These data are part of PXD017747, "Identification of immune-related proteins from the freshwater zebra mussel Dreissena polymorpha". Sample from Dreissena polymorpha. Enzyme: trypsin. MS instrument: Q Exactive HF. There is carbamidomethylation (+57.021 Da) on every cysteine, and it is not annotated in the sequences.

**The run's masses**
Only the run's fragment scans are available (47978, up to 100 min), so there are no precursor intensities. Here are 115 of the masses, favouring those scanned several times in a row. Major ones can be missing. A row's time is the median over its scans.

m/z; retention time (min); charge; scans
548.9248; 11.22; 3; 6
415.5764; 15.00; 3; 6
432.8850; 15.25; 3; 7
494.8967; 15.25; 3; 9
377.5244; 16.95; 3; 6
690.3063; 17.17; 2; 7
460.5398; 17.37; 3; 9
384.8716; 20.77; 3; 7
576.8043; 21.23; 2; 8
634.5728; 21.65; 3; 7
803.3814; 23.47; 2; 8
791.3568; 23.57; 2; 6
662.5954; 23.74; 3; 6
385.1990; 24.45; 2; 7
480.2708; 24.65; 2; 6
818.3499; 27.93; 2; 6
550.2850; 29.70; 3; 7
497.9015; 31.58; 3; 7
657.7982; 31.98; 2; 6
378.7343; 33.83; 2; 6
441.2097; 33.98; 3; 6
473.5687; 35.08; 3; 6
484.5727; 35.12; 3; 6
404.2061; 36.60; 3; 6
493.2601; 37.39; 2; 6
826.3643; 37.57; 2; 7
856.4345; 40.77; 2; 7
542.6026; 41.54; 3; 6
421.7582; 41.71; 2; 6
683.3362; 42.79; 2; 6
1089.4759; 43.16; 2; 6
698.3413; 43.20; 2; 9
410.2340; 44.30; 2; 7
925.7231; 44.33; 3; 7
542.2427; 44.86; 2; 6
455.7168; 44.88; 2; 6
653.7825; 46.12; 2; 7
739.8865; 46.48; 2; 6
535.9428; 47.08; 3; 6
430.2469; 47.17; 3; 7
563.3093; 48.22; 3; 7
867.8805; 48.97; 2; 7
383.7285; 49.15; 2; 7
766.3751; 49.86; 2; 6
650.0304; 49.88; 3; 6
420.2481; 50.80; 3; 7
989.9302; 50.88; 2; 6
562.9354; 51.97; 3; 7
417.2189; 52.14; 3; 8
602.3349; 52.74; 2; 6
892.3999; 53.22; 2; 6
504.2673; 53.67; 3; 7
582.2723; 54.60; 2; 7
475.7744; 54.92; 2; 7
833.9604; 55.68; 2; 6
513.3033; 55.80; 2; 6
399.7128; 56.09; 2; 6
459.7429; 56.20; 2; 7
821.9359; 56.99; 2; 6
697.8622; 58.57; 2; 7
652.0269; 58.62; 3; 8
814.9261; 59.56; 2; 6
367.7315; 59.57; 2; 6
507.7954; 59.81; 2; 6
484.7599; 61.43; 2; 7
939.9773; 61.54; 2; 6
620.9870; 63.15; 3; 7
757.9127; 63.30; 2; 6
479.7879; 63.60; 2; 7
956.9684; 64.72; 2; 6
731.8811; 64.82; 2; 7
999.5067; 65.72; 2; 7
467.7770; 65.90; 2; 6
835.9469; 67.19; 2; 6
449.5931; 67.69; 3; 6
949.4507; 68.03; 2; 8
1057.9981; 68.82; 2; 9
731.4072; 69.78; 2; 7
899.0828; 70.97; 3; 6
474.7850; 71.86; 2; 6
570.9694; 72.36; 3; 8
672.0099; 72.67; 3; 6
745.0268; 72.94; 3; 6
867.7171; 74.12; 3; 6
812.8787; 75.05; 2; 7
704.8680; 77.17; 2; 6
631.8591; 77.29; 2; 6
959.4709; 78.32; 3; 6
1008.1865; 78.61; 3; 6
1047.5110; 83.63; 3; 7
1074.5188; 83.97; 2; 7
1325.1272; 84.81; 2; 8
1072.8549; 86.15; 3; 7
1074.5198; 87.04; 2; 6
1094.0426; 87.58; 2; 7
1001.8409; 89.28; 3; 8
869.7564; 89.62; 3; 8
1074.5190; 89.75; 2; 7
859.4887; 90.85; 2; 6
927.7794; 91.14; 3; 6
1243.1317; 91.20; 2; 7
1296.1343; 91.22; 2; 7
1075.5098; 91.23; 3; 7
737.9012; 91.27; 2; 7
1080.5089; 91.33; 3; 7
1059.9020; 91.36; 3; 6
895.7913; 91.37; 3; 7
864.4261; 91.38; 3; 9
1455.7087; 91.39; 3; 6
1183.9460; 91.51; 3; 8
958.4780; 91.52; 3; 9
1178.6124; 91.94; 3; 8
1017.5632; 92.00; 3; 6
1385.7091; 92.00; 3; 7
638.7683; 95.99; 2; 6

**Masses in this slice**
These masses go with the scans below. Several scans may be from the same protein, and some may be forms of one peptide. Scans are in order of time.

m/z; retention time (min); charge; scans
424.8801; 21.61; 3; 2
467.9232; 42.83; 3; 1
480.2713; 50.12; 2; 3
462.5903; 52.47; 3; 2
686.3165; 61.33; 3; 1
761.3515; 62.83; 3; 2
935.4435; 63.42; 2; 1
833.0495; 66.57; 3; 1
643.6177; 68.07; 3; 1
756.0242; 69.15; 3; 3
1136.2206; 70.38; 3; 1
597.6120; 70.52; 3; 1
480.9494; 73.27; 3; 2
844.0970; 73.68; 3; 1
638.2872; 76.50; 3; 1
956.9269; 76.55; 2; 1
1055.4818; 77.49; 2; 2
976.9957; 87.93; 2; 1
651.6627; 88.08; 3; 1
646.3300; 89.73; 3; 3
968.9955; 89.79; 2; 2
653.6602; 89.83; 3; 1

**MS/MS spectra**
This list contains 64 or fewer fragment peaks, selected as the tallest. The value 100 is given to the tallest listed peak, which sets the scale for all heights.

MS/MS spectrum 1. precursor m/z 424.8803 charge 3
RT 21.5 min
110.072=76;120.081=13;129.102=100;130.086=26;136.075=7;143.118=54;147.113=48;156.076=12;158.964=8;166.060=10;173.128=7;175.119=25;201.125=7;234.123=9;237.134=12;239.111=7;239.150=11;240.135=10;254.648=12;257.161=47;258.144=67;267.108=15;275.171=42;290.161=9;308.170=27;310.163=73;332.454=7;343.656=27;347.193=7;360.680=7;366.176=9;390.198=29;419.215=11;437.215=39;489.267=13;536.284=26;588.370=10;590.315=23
Peaks accounted for:
- imm. H, 110.07
- y1-18, 129.10
- y1-17, 130.09
- a2, 143.12
- y1, 147.11
- int. TV-28, 173.13
- int. TV, 201.13
- y2-18, 257.16
- y2-17, 258.14
- int. HE, 267.11
- y2, 275.17
- b3-18, 290.16
- b3, 308.17
- int. HEV, 366.18
- y3, 390.20
- b4, 437.22
- y4, 489.27
- b5, 536.28
- y5, 590.32
Candidates, best first: {"GIHEVM[Oxidation]TVDQK": "99%"}

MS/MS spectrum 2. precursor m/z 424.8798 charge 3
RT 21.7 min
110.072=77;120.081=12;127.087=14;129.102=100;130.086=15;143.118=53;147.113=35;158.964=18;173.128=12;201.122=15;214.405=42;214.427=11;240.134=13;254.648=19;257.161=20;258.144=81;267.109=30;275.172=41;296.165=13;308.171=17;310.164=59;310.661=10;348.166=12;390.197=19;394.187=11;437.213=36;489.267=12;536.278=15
Same precursor as scan 1 and at about the same time. The peaks in common include scan 1's b3, b4, b5, y1, y2, y3 and y4.
Peaks accounted for:
- imm. H, 110.07
- y1-18, 129.10
- y1-17, 130.09
- a2, 143.12
- y1, 147.11
- int. TV-28, 173.13
- int. TV, 201.12
- y2-18, 257.16
- y2-17, 258.14
- int. HE, 267.11
- y2, 275.17
- b3, 308.17
- y3, 390.20
- b4, 437.21
- y4, 489.27
- b5, 536.28
Candidates, best first: {"GIHEVM[Oxidation]TVDQK": "99%"}

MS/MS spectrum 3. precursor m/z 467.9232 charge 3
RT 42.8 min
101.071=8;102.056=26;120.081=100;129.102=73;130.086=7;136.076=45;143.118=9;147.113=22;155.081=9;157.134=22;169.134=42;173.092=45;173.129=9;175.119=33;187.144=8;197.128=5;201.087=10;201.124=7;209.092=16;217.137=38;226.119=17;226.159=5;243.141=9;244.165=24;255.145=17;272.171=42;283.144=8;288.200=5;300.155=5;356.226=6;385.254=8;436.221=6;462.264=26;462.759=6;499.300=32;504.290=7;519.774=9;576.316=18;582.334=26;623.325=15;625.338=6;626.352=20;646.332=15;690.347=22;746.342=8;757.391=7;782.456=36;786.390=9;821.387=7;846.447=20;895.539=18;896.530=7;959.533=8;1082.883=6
Peaks accounted for:
- imm. E, 102.06
- a2, 173.09
- y1, 175.12
- b2, 201.09
- y2-17, 255.15
- y2, 272.17
- int. NKI, 356.23
- y3, 385.25
- y4, 499.30
- y5-64, 582.33
- y5, 646.33
- y7, 846.45
- y8-64, 895.54
- y8, 959.53
Candidates, best first: {"AENKISIM[Oxidation]NLPR": "99%"}

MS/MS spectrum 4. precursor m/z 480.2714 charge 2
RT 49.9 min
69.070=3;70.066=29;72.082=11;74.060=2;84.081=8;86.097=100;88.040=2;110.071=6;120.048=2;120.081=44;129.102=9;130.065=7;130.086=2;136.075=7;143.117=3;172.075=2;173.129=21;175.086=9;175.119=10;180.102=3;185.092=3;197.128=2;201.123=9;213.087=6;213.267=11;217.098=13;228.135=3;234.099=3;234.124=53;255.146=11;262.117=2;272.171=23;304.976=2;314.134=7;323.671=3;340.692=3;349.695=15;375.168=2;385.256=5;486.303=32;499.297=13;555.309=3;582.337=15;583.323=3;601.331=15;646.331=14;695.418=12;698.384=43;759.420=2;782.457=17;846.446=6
Against scan 3, this peptide measures about 442.22 Da lighter. Shared peaks include that scan's y1, y2, y3, y4, y5 and y7.
Peaks accounted for:
- imm. P, 70.07
- imm. L/I, 86.10
- a2, 173.13
- y1, 175.12
- b2, 201.12
- y2-17, 255.15
- y2, 272.17
- y5(2+), 323.67
- int. IM[Oxidation]N, 375.17
- y3, 385.26
- y4, 499.30
- y5-64, 582.34
- y5, 646.33
- y6-64, 695.42
- y6, 759.42
- y7, 846.45
Candidates, best first: {"ISIM[Oxidation]NLPR": "99%"}

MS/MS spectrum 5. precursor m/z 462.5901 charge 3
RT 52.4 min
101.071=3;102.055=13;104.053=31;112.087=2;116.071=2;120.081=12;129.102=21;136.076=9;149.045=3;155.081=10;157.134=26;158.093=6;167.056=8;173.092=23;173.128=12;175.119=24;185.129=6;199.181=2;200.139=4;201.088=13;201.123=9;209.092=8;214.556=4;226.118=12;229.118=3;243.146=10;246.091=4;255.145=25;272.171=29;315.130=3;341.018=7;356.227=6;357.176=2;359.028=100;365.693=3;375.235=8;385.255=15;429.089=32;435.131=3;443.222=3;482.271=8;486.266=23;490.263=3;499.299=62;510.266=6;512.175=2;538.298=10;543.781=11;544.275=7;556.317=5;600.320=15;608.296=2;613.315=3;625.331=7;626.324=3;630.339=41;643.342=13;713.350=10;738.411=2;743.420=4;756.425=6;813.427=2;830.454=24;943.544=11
Against scan 3, this peptide measures about 16.00 Da lighter. The peaks in common include scan 3's b2, y1, y2, y3 and y4. Shifted by that mass: that scan's y5 to 630.34, y7 to 830.45, y8 to 943.54.
Peaks accounted for:
- imm. E, 102.06
- imm. M, 104.05
- imm. R-17, 112.09
- y1-17, 158.09
- a2, 173.09
- int. IS-28, 173.13
- y1, 175.12
- b2, 201.09
- int. IS, 201.12
- int. NK, 243.15
- int. MN, 246.09
- y2-17, 255.15
- y2, 272.17
- b3, 315.13
- int. NKI, 356.23
- y3, 385.26
- b4, 443.22
- y4-17, 482.27
- y4, 499.30
- b5-18, 538.30
- y5-17, 613.32
- b6-18, 625.33
- y5, 630.34
- b6, 643.34
- b7-18, 738.41
- y6, 743.42
- b7, 756.43
- y7-17, 813.43
- y7, 830.45
- y8, 943.54
Candidates, best first: {"AENKISIMNLPR": "99%"}

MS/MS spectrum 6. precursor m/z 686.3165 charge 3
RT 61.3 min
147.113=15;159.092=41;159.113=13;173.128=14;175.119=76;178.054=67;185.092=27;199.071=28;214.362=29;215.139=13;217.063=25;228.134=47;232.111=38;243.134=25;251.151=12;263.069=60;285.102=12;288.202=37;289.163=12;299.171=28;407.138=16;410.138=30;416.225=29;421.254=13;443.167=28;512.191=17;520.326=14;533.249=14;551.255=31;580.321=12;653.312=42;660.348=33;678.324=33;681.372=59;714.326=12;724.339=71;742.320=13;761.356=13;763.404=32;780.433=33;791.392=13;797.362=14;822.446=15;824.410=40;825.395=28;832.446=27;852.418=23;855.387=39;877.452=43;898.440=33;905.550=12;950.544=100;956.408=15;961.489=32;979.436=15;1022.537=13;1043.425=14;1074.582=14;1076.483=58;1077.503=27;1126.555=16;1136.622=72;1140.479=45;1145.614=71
Peaks accounted for:
- y1, 147.11
- imm. W, 159.09
- b2-64, 199.07
- b2, 263.07
- b3, 410.14
- y4, 580.32
- y5, 681.37
- y6-17, 763.40
- y6, 780.43
- y14(2+), 824.41
- y8, 950.54
- y9, 1136.62
Candidates, best first: {"M[Oxidation]DFGGMEHWGLVTYNRK": "99%"}

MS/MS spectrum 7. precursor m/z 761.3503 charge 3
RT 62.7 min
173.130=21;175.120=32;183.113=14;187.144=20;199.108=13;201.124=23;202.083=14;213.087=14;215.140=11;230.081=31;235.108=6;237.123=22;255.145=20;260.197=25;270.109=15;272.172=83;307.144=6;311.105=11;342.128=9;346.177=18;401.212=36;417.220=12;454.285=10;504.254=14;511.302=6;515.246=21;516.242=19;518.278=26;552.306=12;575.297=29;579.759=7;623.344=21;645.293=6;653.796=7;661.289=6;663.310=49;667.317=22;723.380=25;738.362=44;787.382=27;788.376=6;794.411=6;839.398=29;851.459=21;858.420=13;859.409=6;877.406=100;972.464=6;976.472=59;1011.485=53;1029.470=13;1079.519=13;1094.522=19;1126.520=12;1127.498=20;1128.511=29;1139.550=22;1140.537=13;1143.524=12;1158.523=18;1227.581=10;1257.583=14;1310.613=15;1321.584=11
Peaks accounted for:
- y1, 175.12
- int. TL-28, 187.14
- int. PD, 213.09
- int. TL, 215.14
- y2-17, 255.15
- int. GPD, 270.11
- y2, 272.17
- int. DEP, 342.13
- y3, 401.21
- b5-64, 511.30
- b10(2+), 515.25
- y4, 516.24
- b4, 518.28
- b5, 575.30
- y5-18, 645.29
- b12(2+), 653.80
- y5, 663.31
- b7-64, 723.38
- b7, 787.38
- b8-64, 794.41
- b8, 858.42
- y7-18, 859.41
- y7, 877.41
- b9, 972.46
- y8, 976.47
- b10-18, 1011.49
- b10, 1029.47
- b11-64, 1079.52
- y9, 1139.55
- b11, 1143.52
- y11, 1310.61
Candidates, best first: {"RM[Oxidation]TLGPDANGNYVDVFDEPR": "90%"}

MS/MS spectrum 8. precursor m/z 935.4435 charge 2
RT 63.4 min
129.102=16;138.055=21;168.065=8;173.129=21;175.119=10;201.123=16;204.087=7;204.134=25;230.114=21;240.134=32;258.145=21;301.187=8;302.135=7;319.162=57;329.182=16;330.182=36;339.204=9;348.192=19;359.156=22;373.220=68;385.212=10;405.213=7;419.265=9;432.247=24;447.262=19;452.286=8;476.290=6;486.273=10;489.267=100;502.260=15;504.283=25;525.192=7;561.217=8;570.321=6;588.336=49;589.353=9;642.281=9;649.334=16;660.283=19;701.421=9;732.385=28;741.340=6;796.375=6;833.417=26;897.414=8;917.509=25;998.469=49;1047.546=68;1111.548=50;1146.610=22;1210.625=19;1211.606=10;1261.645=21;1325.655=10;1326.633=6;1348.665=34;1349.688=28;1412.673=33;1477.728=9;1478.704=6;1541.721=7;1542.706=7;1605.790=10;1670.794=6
Peaks accounted for:
- a2, 173.13
- y1, 175.12
- b2, 201.12
- int. TGA, 230.11
- b3-18, 240.13
- b3, 258.15
- a4, 301.19
- int. SDV, 302.14
- b4, 329.18
- int. TGAE, 359.16
- y3, 373.22
- y4, 502.26
- b7-18, 642.28
- y5, 649.33
- b7, 660.28
- b8-18, 741.34
- y6, 796.38
- y7-64, 833.42
- y7, 897.41
- y8, 998.47
- y9-64, 1047.55
- y9, 1111.55
- y10-64, 1146.61
- y10, 1210.63
- y11-64, 1261.65
- y11, 1325.66
- y12, 1412.67
- y13-64, 1477.73
- y13, 1541.72
Candidates, best first: {"VTGAESDVLTTM[Oxidation]FEPTR": "90%"}

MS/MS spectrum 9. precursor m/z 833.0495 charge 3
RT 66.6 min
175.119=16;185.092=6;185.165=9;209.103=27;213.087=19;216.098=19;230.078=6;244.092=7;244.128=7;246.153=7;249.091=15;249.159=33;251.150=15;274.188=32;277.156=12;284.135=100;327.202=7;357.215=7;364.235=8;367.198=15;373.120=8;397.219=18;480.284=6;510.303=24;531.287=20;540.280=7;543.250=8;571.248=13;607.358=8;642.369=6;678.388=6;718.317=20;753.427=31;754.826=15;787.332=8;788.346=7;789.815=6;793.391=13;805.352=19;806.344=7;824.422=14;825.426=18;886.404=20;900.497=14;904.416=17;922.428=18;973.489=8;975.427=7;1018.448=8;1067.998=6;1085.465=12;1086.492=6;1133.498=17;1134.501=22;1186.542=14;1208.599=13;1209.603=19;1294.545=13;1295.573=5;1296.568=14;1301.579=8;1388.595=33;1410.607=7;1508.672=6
Peaks accounted for:
- y1, 175.12
- b2-64, 185.09
- b2, 249.09
- y2, 274.19
- y5, 642.37
- b12-64, 1186.54
Candidates, best first: {"M[Oxidation]TLGPDAN[Deamidated]GNYVDVFDEPRDVR": "30%", "M[Oxidation]TLGPDANGNYVDVFDEPRDVR selected as M+1": "20%", "M[Oxidation]TLGPDANGN[Deamidated]YVDVFDEPRDVR": "10%"}

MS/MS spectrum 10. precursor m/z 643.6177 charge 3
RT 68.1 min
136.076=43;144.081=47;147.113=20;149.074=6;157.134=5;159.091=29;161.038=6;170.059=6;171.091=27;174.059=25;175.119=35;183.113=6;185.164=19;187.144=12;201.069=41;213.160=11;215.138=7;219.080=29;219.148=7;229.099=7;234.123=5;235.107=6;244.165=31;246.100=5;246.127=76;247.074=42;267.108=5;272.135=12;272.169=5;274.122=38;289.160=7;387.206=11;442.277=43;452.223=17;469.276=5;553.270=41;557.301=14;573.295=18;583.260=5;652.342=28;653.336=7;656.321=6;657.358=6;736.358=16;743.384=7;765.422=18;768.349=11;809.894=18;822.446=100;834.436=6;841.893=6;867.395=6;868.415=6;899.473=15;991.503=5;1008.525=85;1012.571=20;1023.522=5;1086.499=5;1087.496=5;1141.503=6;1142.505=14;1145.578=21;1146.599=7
Compared with scan 6, the neutral mass is about 128.10 Da lighter. Moved by the same mass: scan 6's y4 to 452.22 (y3 here), y5 to 553.27 (y4 here), y6 to 652.34 (y5 here), y8 to 822.45 (y7 here), y9 to 1008.53 (y8 here).
Peaks accounted for:
- imm. Y, 136.08
- imm. W, 159.09
- y1, 175.12
- int. LV-28, 185.16
- int. LV, 213.16
- a2, 219.08
- b2, 247.07
- int. EH, 267.11
- y2-17, 272.14
- y2, 289.16
- y3, 452.22
- y4, 553.27
- y9(2+), 573.30
- y5, 652.34
- y13-64(2+), 736.36
- y6, 765.42
- y13(2+), 768.35
- y14-64(2+), 809.89
- y7, 822.45
- y14(2+), 841.89
- y8-17, 991.50
- y8, 1008.53
- y9, 1145.58
Candidates, best first: {"MDFGGM[Oxidation]EHWGLVTYNR": "99%"}

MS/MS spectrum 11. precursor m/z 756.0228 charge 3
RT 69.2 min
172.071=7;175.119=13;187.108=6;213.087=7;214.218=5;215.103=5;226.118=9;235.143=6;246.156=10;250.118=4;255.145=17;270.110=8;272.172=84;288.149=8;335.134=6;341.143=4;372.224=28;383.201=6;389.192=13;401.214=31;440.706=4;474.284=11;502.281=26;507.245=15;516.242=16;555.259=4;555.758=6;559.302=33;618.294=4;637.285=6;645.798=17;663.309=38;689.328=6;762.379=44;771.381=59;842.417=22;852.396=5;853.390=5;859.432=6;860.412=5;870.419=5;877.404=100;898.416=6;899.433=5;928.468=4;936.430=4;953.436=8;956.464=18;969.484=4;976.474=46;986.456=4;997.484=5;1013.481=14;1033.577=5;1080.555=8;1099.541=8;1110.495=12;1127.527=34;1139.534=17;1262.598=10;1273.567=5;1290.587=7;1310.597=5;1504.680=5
Against scan 7, the neutral mass is about 15.98 Da lighter. The peaks in common include that scan's y2, y3, y4, y5, y7, y8, y9 and y11. Moved by the same mass, divided by the ion's charge: that scan's b5 to 559.30, b8 to 842.42, b9 to 956.46, b10 to 1013.48, b10(2+) to 507.25.
Peaks accounted for:
- int. NG, 172.07
- y1, 175.12
- int. VD-28, 187.11
- int. PD, 213.09
- int. VD, 215.10
- y2-17, 255.15
- int. GPD, 270.11
- y2, 272.17
- b2, 288.15
- int. GNY, 335.13
- int. GPDA, 341.14
- y3-18, 383.20
- b3, 389.19
- y3, 401.21
- a4, 474.28
- b4, 502.28
- b10(2+), 507.25
- y4, 516.24
- b11-18(2+), 555.26
- b11-17(2+), 555.76
- b5, 559.30
- y10-18(2+), 618.29
- b12-17(2+), 637.29
- b12(2+), 645.80
- y5, 663.31
- y6, 762.38
- b7, 771.38
- b8, 842.42
- y7, 877.40
- a9, 928.47
- b9, 956.46
- y8, 976.47
- b10, 1013.48
- b11-17, 1110.50
- b11, 1127.53
- y9, 1139.53
- a12, 1262.60
- b12-17, 1273.57
- b12, 1290.59
- y11, 1310.60
- b14, 1504.68
Candidates, best first: {"RMTLGPDANGNYVDVFDEPR": "99%"}

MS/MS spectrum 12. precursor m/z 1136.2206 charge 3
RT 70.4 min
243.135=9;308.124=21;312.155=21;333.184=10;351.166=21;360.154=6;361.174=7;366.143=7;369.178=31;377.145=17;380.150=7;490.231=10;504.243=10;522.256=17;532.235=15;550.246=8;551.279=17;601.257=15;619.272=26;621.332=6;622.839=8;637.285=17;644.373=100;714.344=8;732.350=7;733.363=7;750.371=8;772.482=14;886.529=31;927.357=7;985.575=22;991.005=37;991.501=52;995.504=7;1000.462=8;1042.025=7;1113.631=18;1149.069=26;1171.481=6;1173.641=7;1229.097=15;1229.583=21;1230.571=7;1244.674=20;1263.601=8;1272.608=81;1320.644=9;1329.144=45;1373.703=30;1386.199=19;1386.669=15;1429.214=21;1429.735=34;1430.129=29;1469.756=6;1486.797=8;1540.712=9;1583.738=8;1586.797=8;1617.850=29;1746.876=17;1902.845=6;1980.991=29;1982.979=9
Peaks accounted for:
- b2, 243.14
- int. SGY, 308.12
- b3-18, 312.16
- y3, 333.18
- b4-18, 369.18
- a5, 522.26
- b5-18, 532.24
- b5, 550.25
- b6-18, 619.27
- y11(2+), 622.84
- b6, 637.29
- y6, 644.37
- b7-18, 732.35
- b7, 750.37
- y7, 772.48
- y9, 985.58
- y17(2+), 991.01
- y17(2+) 13C, 991.50
- y10, 1113.63
- y20(2+), 1149.07
- y21(2+), 1229.10
- y11, 1244.67
- y22-18(2+), 1263.60
- y22(2+), 1272.61
- y23-17(2+), 1320.64
- y23(2+), 1329.14
- y12, 1373.70
- y25(2+), 1429.21
- y13-17, 1469.76
- y13, 1486.80
- y14, 1617.85
- y15, 1746.88
- b17-18, 1902.85
- y17, 1980.99
Candidates, best first: {"EISGYSIISCSQTPHEMIEMQVNKPLTTGR": "99%"}

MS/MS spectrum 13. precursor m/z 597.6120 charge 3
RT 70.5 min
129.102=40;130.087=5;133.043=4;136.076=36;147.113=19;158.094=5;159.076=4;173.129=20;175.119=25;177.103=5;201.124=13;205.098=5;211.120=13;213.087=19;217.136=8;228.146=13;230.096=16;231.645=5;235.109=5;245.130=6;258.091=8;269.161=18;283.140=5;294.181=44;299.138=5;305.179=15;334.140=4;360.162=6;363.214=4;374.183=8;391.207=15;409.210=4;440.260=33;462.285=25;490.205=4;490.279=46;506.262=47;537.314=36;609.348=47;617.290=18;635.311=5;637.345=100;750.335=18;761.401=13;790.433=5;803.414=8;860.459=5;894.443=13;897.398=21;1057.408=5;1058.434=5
Peaks accounted for:
- y1-18, 129.10
- y1-17, 130.09
- imm. C(cam), 133.04
- imm. Y, 136.08
- y1, 147.11
- b2-17, 211.12
- int. PD, 213.09
- int. FP-28, 217.14
- b2, 228.15
- int. PC-28, 230.10
- int. FP, 245.13
- int. PC, 258.09
- y2, 294.18
- a3, 363.21
- b3-17, 374.18
- b3, 391.21
- y3, 409.21
- a4, 462.29
- b4, 490.28
- y4, 506.26
- a5, 609.35
- y5-18, 617.29
- y5, 635.31
- b5, 637.35
- y6, 750.34
- b7, 894.44
- y7, 897.40
Candidates, best first: {"ARYVFPCFDEPDFK": "99%"}

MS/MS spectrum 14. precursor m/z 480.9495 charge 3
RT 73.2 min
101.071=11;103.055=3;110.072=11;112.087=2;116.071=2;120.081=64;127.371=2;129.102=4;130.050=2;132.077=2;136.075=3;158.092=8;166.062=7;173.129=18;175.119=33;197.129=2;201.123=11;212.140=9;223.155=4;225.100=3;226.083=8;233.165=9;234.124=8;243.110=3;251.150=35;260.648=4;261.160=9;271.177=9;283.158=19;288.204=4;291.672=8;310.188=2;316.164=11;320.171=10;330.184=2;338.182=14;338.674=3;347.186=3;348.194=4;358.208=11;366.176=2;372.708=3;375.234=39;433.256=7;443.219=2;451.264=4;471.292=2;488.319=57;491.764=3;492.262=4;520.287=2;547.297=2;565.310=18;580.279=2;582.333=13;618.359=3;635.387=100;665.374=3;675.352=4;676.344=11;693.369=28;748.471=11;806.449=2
Peaks accounted for:
- imm. Q, 101.07
- imm. H, 110.07
- imm. R-17, 112.09
- imm. F, 120.08
- y1-17, 158.09
- int. SL-28, 173.13
- y1, 175.12
- int. SL, 201.12
- a2, 223.16
- int. HS, 225.10
- int. LF-28, 233.17
- int. NQ, 243.11
- b2, 251.15
- int. LF, 261.16
- y2-17, 271.18
- b5(2+), 283.16
- y2, 288.20
- a3, 310.19
- b3-18, 320.17
- int. FLS-18, 330.18
- b3, 338.18
- b6-17(2+), 338.67
- b6(2+), 347.19
- int. FLS, 348.19
- y3-17, 358.21
- y3, 375.23
- b4-18, 433.26
- b4, 451.26
- y4-17, 471.29
- y4, 488.32
- b5-18, 547.30
- b5, 565.31
- y5-17, 618.36
- y5, 635.39
- a6, 665.37
- b6-18, 675.35
- b6-17, 676.34
- b6, 693.37
- y6, 748.47
- b7, 806.45
Candidates, best first: {"LHSLNQLFLSIR": "99%"}

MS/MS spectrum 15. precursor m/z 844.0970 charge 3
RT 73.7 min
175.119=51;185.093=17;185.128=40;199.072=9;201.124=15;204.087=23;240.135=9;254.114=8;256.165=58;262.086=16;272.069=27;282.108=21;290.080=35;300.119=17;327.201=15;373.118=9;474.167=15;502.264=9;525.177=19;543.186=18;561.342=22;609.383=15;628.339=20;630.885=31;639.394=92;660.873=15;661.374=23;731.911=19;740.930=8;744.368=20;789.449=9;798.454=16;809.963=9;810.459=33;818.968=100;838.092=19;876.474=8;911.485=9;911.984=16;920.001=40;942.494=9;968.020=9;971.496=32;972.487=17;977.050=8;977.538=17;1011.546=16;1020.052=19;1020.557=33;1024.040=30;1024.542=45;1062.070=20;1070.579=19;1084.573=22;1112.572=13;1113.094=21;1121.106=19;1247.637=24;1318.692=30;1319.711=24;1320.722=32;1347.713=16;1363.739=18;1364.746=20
Peaks accounted for:
- y1, 175.12
- int. AL, 185.13
- int. SL, 201.12
- a2, 262.09
- b2-18, 272.07
- b2, 290.08
- b3-18, 373.12
- b4-18, 474.17
- y11-17(2+), 630.89
- y11(2+), 639.39
- y7, 798.45
- y14-18(2+), 809.96
- y14-17(2+), 810.46
- y14(2+), 818.97
- parent-18(3+), 838.09
- y15(2+), 876.47
- y16-17(2+), 911.49
- y16-17(2+) 13C, 911.98
- y16(2+), 920.00
- y17-17(2+), 968.02
- y18-17(2+), 1011.55
- y18(2+), 1020.05
- y18(2+) 13C, 1020.56
- y19-17(2+), 1062.07
- y19(2+), 1070.58
- y20(2+), 1121.11
Candidates, best first: {"ECTTSLSDFPDIRLPGALRPER": "90%"}

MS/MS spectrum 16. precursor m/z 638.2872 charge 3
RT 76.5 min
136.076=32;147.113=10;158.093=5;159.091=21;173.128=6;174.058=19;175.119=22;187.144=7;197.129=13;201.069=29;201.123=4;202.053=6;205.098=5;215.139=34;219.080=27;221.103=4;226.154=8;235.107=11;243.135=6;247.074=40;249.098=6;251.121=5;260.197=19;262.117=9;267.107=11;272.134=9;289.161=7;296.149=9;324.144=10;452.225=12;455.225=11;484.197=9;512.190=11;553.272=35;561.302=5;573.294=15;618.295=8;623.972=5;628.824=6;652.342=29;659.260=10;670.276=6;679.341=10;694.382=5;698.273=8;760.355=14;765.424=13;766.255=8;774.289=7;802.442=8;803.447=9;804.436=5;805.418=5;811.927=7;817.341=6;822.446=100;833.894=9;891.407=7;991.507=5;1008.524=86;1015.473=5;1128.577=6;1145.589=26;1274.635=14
Relative to scan 10, this peptide measures about 15.99 Da lighter. The peaks in common include that scan's y3, y4, y5, y6, y7, y8, y9 and y9(2+). Moved by the same mass, divided by the ion's charge: that scan's y13(2+) to 760.36, y14(2+) to 833.89.
Peaks accounted for:
- imm. Y, 136.08
- y1-17, 158.09
- imm. W, 159.09
- int. VT-28, 173.13
- y1, 175.12
- int. VT, 201.12
- int. FG, 205.10
- a2, 219.08
- b2, 247.07
- int. EH-18, 249.10
- int. FGG, 262.12
- int. EH, 267.11
- y2-17, 272.13
- y2, 289.16
- int. HW-28, 296.15
- int. HW, 324.14
- y3, 452.23
- y4, 553.27
- y9(2+), 573.29
- y5, 652.34
- y13(2+), 760.36
- y6, 765.42
- y7-18, 804.44
- y7-17, 805.42
- y7, 822.45
- y14(2+), 833.89
- y15(2+), 891.41
- y8-17, 991.51
- y8, 1008.52
- y9, 1145.59
- y10, 1274.64
Candidates, best first: {"MDFGGMEHWGLVTYNR": "99%"}

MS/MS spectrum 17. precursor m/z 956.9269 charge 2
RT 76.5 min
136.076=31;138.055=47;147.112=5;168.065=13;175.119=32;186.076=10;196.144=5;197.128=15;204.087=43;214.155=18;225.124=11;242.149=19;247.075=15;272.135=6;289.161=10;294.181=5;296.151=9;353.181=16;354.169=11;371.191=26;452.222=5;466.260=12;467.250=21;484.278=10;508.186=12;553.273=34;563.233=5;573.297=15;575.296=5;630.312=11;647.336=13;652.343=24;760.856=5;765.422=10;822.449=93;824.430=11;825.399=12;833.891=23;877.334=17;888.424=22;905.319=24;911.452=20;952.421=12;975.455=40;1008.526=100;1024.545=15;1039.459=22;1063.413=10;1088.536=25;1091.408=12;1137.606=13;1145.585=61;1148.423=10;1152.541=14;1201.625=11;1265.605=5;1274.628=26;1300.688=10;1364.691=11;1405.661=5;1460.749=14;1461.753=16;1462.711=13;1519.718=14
The same neutral mass as scan 16, at another charge and at about the same time. The peaks in common include that scan's y5, y6, y7, y8, y9, y9(2+), y10 and y14(2+).
Peaks accounted for:
- imm. Y, 136.08
- y1, 175.12
- b2, 247.08
- y2-17, 272.14
- y2, 289.16
- y3, 452.22
- b5, 508.19
- y4, 553.27
- y9(2+), 573.30
- y5, 652.34
- y6, 765.42
- y7, 822.45
- y14(2+), 833.89
- a8, 877.33
- b8, 905.32
- y8, 1008.53
- a9, 1063.41
- b9, 1091.41
- y9, 1145.59
- b10, 1148.42
- y10, 1274.63
- y11, 1405.66
- y12, 1462.71
- y13, 1519.72
Candidates, best first: {"MDFGGMEHWGLVTYNR": "99%"}

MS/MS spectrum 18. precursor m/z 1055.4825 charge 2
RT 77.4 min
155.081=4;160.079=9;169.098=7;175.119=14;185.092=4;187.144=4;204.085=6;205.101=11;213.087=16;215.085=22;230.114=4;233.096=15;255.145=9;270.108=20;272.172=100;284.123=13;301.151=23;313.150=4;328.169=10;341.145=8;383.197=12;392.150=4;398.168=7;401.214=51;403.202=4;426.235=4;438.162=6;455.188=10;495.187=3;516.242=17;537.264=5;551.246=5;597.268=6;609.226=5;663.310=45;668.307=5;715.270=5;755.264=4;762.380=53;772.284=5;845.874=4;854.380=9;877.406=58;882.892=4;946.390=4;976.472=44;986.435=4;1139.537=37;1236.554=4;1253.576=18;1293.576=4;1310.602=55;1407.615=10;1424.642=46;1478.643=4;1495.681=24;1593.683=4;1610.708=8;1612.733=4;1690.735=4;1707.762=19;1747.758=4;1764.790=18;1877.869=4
Against scan 11, this peptide measures about 156.10 Da lighter. The peaks in common include that scan's y3, y4, y5, y6, y7, y8, y9 and y11. Shifted by that mass: scan 11's b3 to 233.10 (b2 here), b5 to 403.20 (b4 here).
Peaks accounted for:
- int. GP, 155.08
- y1, 175.12
- int. PD-28, 185.09
- a2, 205.10
- int. PD, 213.09
- b2-18, 215.09
- b2, 233.10
- y2-17, 255.15
- int. GPD, 270.11
- y2, 272.17
- int. PDA, 284.12
- b3-18, 328.17
- int. GPDA, 341.15
- int. PDAN, 398.17
- y3, 401.21
- b4, 403.20
- int. PDANG, 455.19
- y4, 516.24
- b6-18, 597.27
- y5, 663.31
- b7-18, 668.31
- y6, 762.38
- y15-17(2+), 845.87
- y15(2+), 854.38
- y7, 877.41
- y16(2+), 882.89
- y8, 976.47
- y9, 1139.54
- y10-17, 1236.55
- y10, 1253.58
- y11-17, 1293.58
- y11, 1310.60
- y12-17, 1407.62
- y12, 1424.64
- y13-17, 1478.64
- y13, 1495.68
- y14-17, 1593.68
- y14, 1610.71
- y15-17, 1690.74
- y15, 1707.76
- y16-17, 1747.76
- y16, 1764.79
- y17, 1877.87
Candidates, best first: {"MTLGPDANGNYVDVFDEPR": "99%"}

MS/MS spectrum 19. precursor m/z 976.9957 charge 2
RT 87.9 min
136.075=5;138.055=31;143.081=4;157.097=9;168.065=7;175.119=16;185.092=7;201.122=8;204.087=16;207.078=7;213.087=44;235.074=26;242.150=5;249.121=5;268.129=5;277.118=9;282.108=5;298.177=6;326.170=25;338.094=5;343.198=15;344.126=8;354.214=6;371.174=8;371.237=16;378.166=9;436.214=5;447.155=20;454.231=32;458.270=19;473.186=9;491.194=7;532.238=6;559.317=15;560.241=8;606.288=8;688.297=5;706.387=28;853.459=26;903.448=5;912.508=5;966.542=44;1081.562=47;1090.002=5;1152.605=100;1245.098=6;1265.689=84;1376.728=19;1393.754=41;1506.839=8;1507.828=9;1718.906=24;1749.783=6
Peaks accounted for:
- int. SP-28, 157.10
- y1, 175.12
- int. SP, 185.09
- a2, 207.08
- int. PD, 213.09
- b2, 235.07
- int. LQ, 242.15
- int. FT, 249.12
- b3-64, 268.13
- int. PDL, 326.17
- y3-17, 354.21
- y3, 371.24
- b4, 447.16
- int. PDLQ, 454.23
- y4, 458.27
- y5, 559.32
- b5, 560.24
- b6, 688.30
- y6, 706.39
- y7, 853.46
- y8, 966.54
- y9, 1081.56
- y10, 1152.61
- y11, 1265.69
- y12-17, 1376.73
- y12, 1393.75
- y13, 1506.84
- y15, 1718.91
Candidates, best first: {"M[Oxidation]SPDLQIADLFFTSPVR": "99%"}

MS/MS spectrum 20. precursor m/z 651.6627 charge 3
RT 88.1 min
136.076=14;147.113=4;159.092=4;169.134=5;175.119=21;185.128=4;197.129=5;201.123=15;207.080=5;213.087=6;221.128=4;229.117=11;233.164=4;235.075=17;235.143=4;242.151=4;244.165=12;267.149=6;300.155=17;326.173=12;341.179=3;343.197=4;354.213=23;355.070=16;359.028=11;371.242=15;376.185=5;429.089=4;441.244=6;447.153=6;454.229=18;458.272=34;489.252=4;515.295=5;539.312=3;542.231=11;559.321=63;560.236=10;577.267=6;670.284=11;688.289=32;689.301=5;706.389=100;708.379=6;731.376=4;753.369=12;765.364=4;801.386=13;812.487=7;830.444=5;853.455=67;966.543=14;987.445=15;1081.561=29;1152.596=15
The same neutral mass as scan 19, in a different charge state and at about the same time. Recurring here: that scan's y3, y4, y5, y6, y7, y8, y9 and y10.
Peaks accounted for:
- int. PV-28, 169.13
- y1, 175.12
- int. IA, 185.13
- int. PV, 197.13
- int. DL-28, 201.12
- a2, 207.08
- int. PD, 213.09
- y4-17(2+), 221.13
- int. DL, 229.12
- b2, 235.08
- int. LQ, 242.15
- int. IAD, 300.16
- int. PDL, 326.17
- y3-17, 354.21
- y3, 371.24
- int. DLF, 376.19
- y4-17, 441.24
- b4, 447.15
- int. PDLQ, 454.23
- y4, 458.27
- b5-18, 542.23
- y5, 559.32
- b5, 560.24
- b6-18, 670.28
- b6, 688.29
- y6, 706.39
- b7, 801.39
- y7, 853.46
- y8, 966.54
- b9, 987.45
- y9, 1081.56
- y10, 1152.60
Candidates, best first: {"M[Oxidation]SPDLQIADLFFTSPVR": "99%"}

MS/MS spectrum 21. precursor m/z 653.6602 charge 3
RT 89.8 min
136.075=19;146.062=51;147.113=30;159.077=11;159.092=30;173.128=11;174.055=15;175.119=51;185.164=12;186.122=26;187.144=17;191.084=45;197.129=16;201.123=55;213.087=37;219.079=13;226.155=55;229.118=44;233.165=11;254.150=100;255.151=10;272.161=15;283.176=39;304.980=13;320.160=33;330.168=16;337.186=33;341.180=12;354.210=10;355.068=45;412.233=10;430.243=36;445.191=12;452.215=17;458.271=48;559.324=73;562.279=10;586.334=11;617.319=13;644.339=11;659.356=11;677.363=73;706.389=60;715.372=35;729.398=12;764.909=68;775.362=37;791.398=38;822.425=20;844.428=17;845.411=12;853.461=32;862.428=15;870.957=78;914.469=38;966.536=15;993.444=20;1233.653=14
Compared with scan 19, the neutral mass is about 5.98 Da heavier. The peaks in common include that scan's y1, y4, y5, y6, y7 and y8.
Peaks accounted for:
- y1, 175.12
- y3(2+), 186.12
- a2, 191.08
- b2, 219.08
- y3-17, 354.21
- y4, 458.27
- y5, 559.32
- y11(2+), 644.34
- y6, 706.39
- y13(2+), 764.91
- y14(2+), 822.43
- y7, 853.46
- y15-17(2+), 862.43
- y15(2+), 870.96
- y16(2+), 914.47
- y8, 966.54
- b9, 993.44
Candidates, best first: {"MSPDLQIADLFFTSPVR with a sodium ion in place of a proton (+21.982 Da); the site is not settled": "90%"}

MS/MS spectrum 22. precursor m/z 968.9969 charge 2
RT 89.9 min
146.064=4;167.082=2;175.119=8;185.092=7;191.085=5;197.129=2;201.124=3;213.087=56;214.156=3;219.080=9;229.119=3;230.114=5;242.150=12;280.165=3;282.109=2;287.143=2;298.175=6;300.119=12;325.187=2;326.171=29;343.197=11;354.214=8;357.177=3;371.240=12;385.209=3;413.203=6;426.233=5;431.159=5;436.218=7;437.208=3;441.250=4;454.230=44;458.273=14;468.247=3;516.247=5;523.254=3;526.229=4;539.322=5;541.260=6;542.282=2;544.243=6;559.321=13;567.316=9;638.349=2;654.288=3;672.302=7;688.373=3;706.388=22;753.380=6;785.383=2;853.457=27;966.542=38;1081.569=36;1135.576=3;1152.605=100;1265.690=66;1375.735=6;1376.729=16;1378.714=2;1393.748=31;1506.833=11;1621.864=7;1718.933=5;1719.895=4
Compared with scan 20, this peptide measures about 15.99 Da lighter. Recurring here: scan 20's y3, y4, y5, y6, y7, y8, y9 and y10. Shifted by that mass: that scan's b4 to 431.16, b5 to 544.24, b6 to 672.30, b7 to 785.38.
Peaks accounted for:
- int. SP-18, 167.08
- y1, 175.12
- int. SP, 185.09
- a2, 191.09
- int. PV, 197.13
- int. DL-28, 201.12
- int. PD, 213.09
- int. LQ-28, 214.16
- b2, 219.08
- int. DL, 229.12
- int. LQ, 242.15
- int. SPD-18, 282.11
- int. SPD, 300.12
- int. PDL, 326.17
- y3-17, 354.21
- int. DLQ, 357.18
- y3, 371.24
- int. TSPV, 385.21
- int. SPDL, 413.20
- b4, 431.16
- y4-17, 441.25
- int. PDLQ, 454.23
- y4, 458.27
- a5, 516.25
- int. DLFF, 523.25
- b5-18, 526.23
- b5, 544.24
- y5, 559.32
- int. PDLQI, 567.32
- int. PDLQIA, 638.35
- b6-18, 654.29
- b6, 672.30
- y6-18, 688.37
- y6, 706.39
- b7, 785.38
- y7, 853.46
- y8, 966.54
- y9, 1081.57
- y10-17, 1135.58
- y10, 1152.61
- y11, 1265.69
- y12-18, 1375.74
- y12-17, 1376.73
- y12, 1393.75
- y13, 1506.83
- y14, 1621.86
Candidates, best first: {"MSPDLQIADLFFTSPVR": "99%"}

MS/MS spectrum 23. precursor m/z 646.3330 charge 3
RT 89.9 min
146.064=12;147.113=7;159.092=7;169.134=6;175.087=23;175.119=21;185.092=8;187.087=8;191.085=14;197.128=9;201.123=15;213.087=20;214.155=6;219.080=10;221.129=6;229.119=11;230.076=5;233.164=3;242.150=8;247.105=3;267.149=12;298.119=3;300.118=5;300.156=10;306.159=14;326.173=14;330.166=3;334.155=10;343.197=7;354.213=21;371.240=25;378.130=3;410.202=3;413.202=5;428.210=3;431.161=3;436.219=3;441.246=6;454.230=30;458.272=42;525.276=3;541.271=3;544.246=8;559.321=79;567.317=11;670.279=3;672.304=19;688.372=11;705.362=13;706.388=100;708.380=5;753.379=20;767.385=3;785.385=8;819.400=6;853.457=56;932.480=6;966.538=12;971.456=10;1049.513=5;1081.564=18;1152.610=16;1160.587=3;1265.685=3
The same neutral mass as scan 22, in a different charge state and at about the same time. Recurring here: that scan's y4, y5, y6, y7, y8, y9, y10 and y11.
Peaks accounted for:
- int. PV-28, 169.13
- y1, 175.12
- int. SP, 185.09
- a2, 191.09
- int. PV, 197.13
- int. DL-28, 201.12
- int. PD, 213.09
- int. LQ-28, 214.16
- b2, 219.08
- y4-17(2+), 221.13
- int. DL, 229.12
- int. LQ, 242.15
- b3-18, 298.12
- int. SPD, 300.12
- int. IAD, 300.16
- int. PDL, 326.17
- y3-17, 354.21
- y3, 371.24
- int. SPDL, 413.20
- b4, 431.16
- y4-17, 441.25
- int. PDLQ, 454.23
- y4, 458.27
- b5, 544.25
- y5, 559.32
- int. PDLQI, 567.32
- b6, 672.30
- y6-18, 688.37
- y6, 706.39
- b7-18, 767.39
- b7, 785.39
- y7, 853.46
- y8, 966.54
- b9, 971.46
- y9, 1081.56
- y10, 1152.61
- y11, 1265.69
Candidates, best first: {"MSPDLQIADLFFTSPVR": "99%"}

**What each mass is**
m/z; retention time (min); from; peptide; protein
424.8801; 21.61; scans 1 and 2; GIHEVM[Oxidation]TVDQK; Aminopeptidase (A0A9D3Y1E4)
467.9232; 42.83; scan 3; AENKISIM[Oxidation]NLPR; Aminopeptidase (A0A9D3Y1E4)
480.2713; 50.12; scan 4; ISIM[Oxidation]NLPR; Aminopeptidase (A0A9D3Y1E4)
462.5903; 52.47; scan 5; AENKISIMNLPR; Aminopeptidase (A0A9D3Y1E4)
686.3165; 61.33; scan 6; M[Oxidation]DFGGMEHWGLVTYNRK; Aminopeptidase (A0A9D3Y1E4)
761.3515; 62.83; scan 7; RM[Oxidation]TLGPDANGNYVDVFDEPR; Aminopeptidase (A0A9D3Y1E4)
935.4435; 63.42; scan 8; VTGAESDVLTTM[Oxidation]FEPTR; Aminopeptidase (A0A9D3Y1E4)
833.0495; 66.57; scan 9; M[Oxidation]TLGPDAN[Deamidated]GNYVDVFDEPRDVR (only a guess); Aminopeptidase (A0A9D3Y1E4), if the peptide is right
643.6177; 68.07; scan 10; MDFGGM[Oxidation]EHWGLVTYNR; Aminopeptidase (A0A9D3Y1E4)
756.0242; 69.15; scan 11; RMTLGPDANGNYVDVFDEPR; Aminopeptidase (A0A9D3Y1E4)
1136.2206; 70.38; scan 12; EISGYSIISCSQTPHEMIEMQVNKPLTTGR; Aminopeptidase (A0A9D3Y1E4)
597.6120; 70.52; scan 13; ARYVFPCFDEPDFK; Aminopeptidase (A0A9D3Y1E4)
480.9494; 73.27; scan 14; LHSLNQLFLSIR; Aminopeptidase (A0A9D3Y1E4)
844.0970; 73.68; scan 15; ECTTSLSDFPDIRLPGALRPER; Aminopeptidase (A0A9D3Y1E4)
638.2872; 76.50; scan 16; MDFGGMEHWGLVTYNR; Aminopeptidase (A0A9D3Y1E4)
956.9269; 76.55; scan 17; MDFGGMEHWGLVTYNR; Aminopeptidase (A0A9D3Y1E4)
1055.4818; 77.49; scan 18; MTLGPDANGNYVDVFDEPR; Aminopeptidase (A0A9D3Y1E4)
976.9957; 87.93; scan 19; M[Oxidation]SPDLQIADLFFTSPVR; Aminopeptidase (A0A9D3Y1E4)
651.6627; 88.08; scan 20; M[Oxidation]SPDLQIADLFFTSPVR; Aminopeptidase (A0A9D3Y1E4)
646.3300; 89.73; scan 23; MSPDLQIADLFFTSPVR; Aminopeptidase (A0A9D3Y1E4)
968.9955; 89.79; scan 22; MSPDLQIADLFFTSPVR; Aminopeptidase (A0A9D3Y1E4)
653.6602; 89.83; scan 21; MSPDLQIADLFFTSPVR plus a sodium ion in place of a proton (+21.982 Da), site not determined; Aminopeptidase (A0A9D3Y1E4)

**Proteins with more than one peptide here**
- Scans 1, 2, 3, 4, 5, 6, 7, 8, 10, 11, 12, 13, 14, 15, 16, 17, 18, 19, 20, 21, 22 and 23: 13 peptides of Aminopeptidase (DPMN_193970, A0A9D3Y1E4). These scans cover residues 31-52, 87-98, 184-213, 241-271, 281-312, 387-403 and 461-488 of its 987 residues. Scan 9 may belong here too.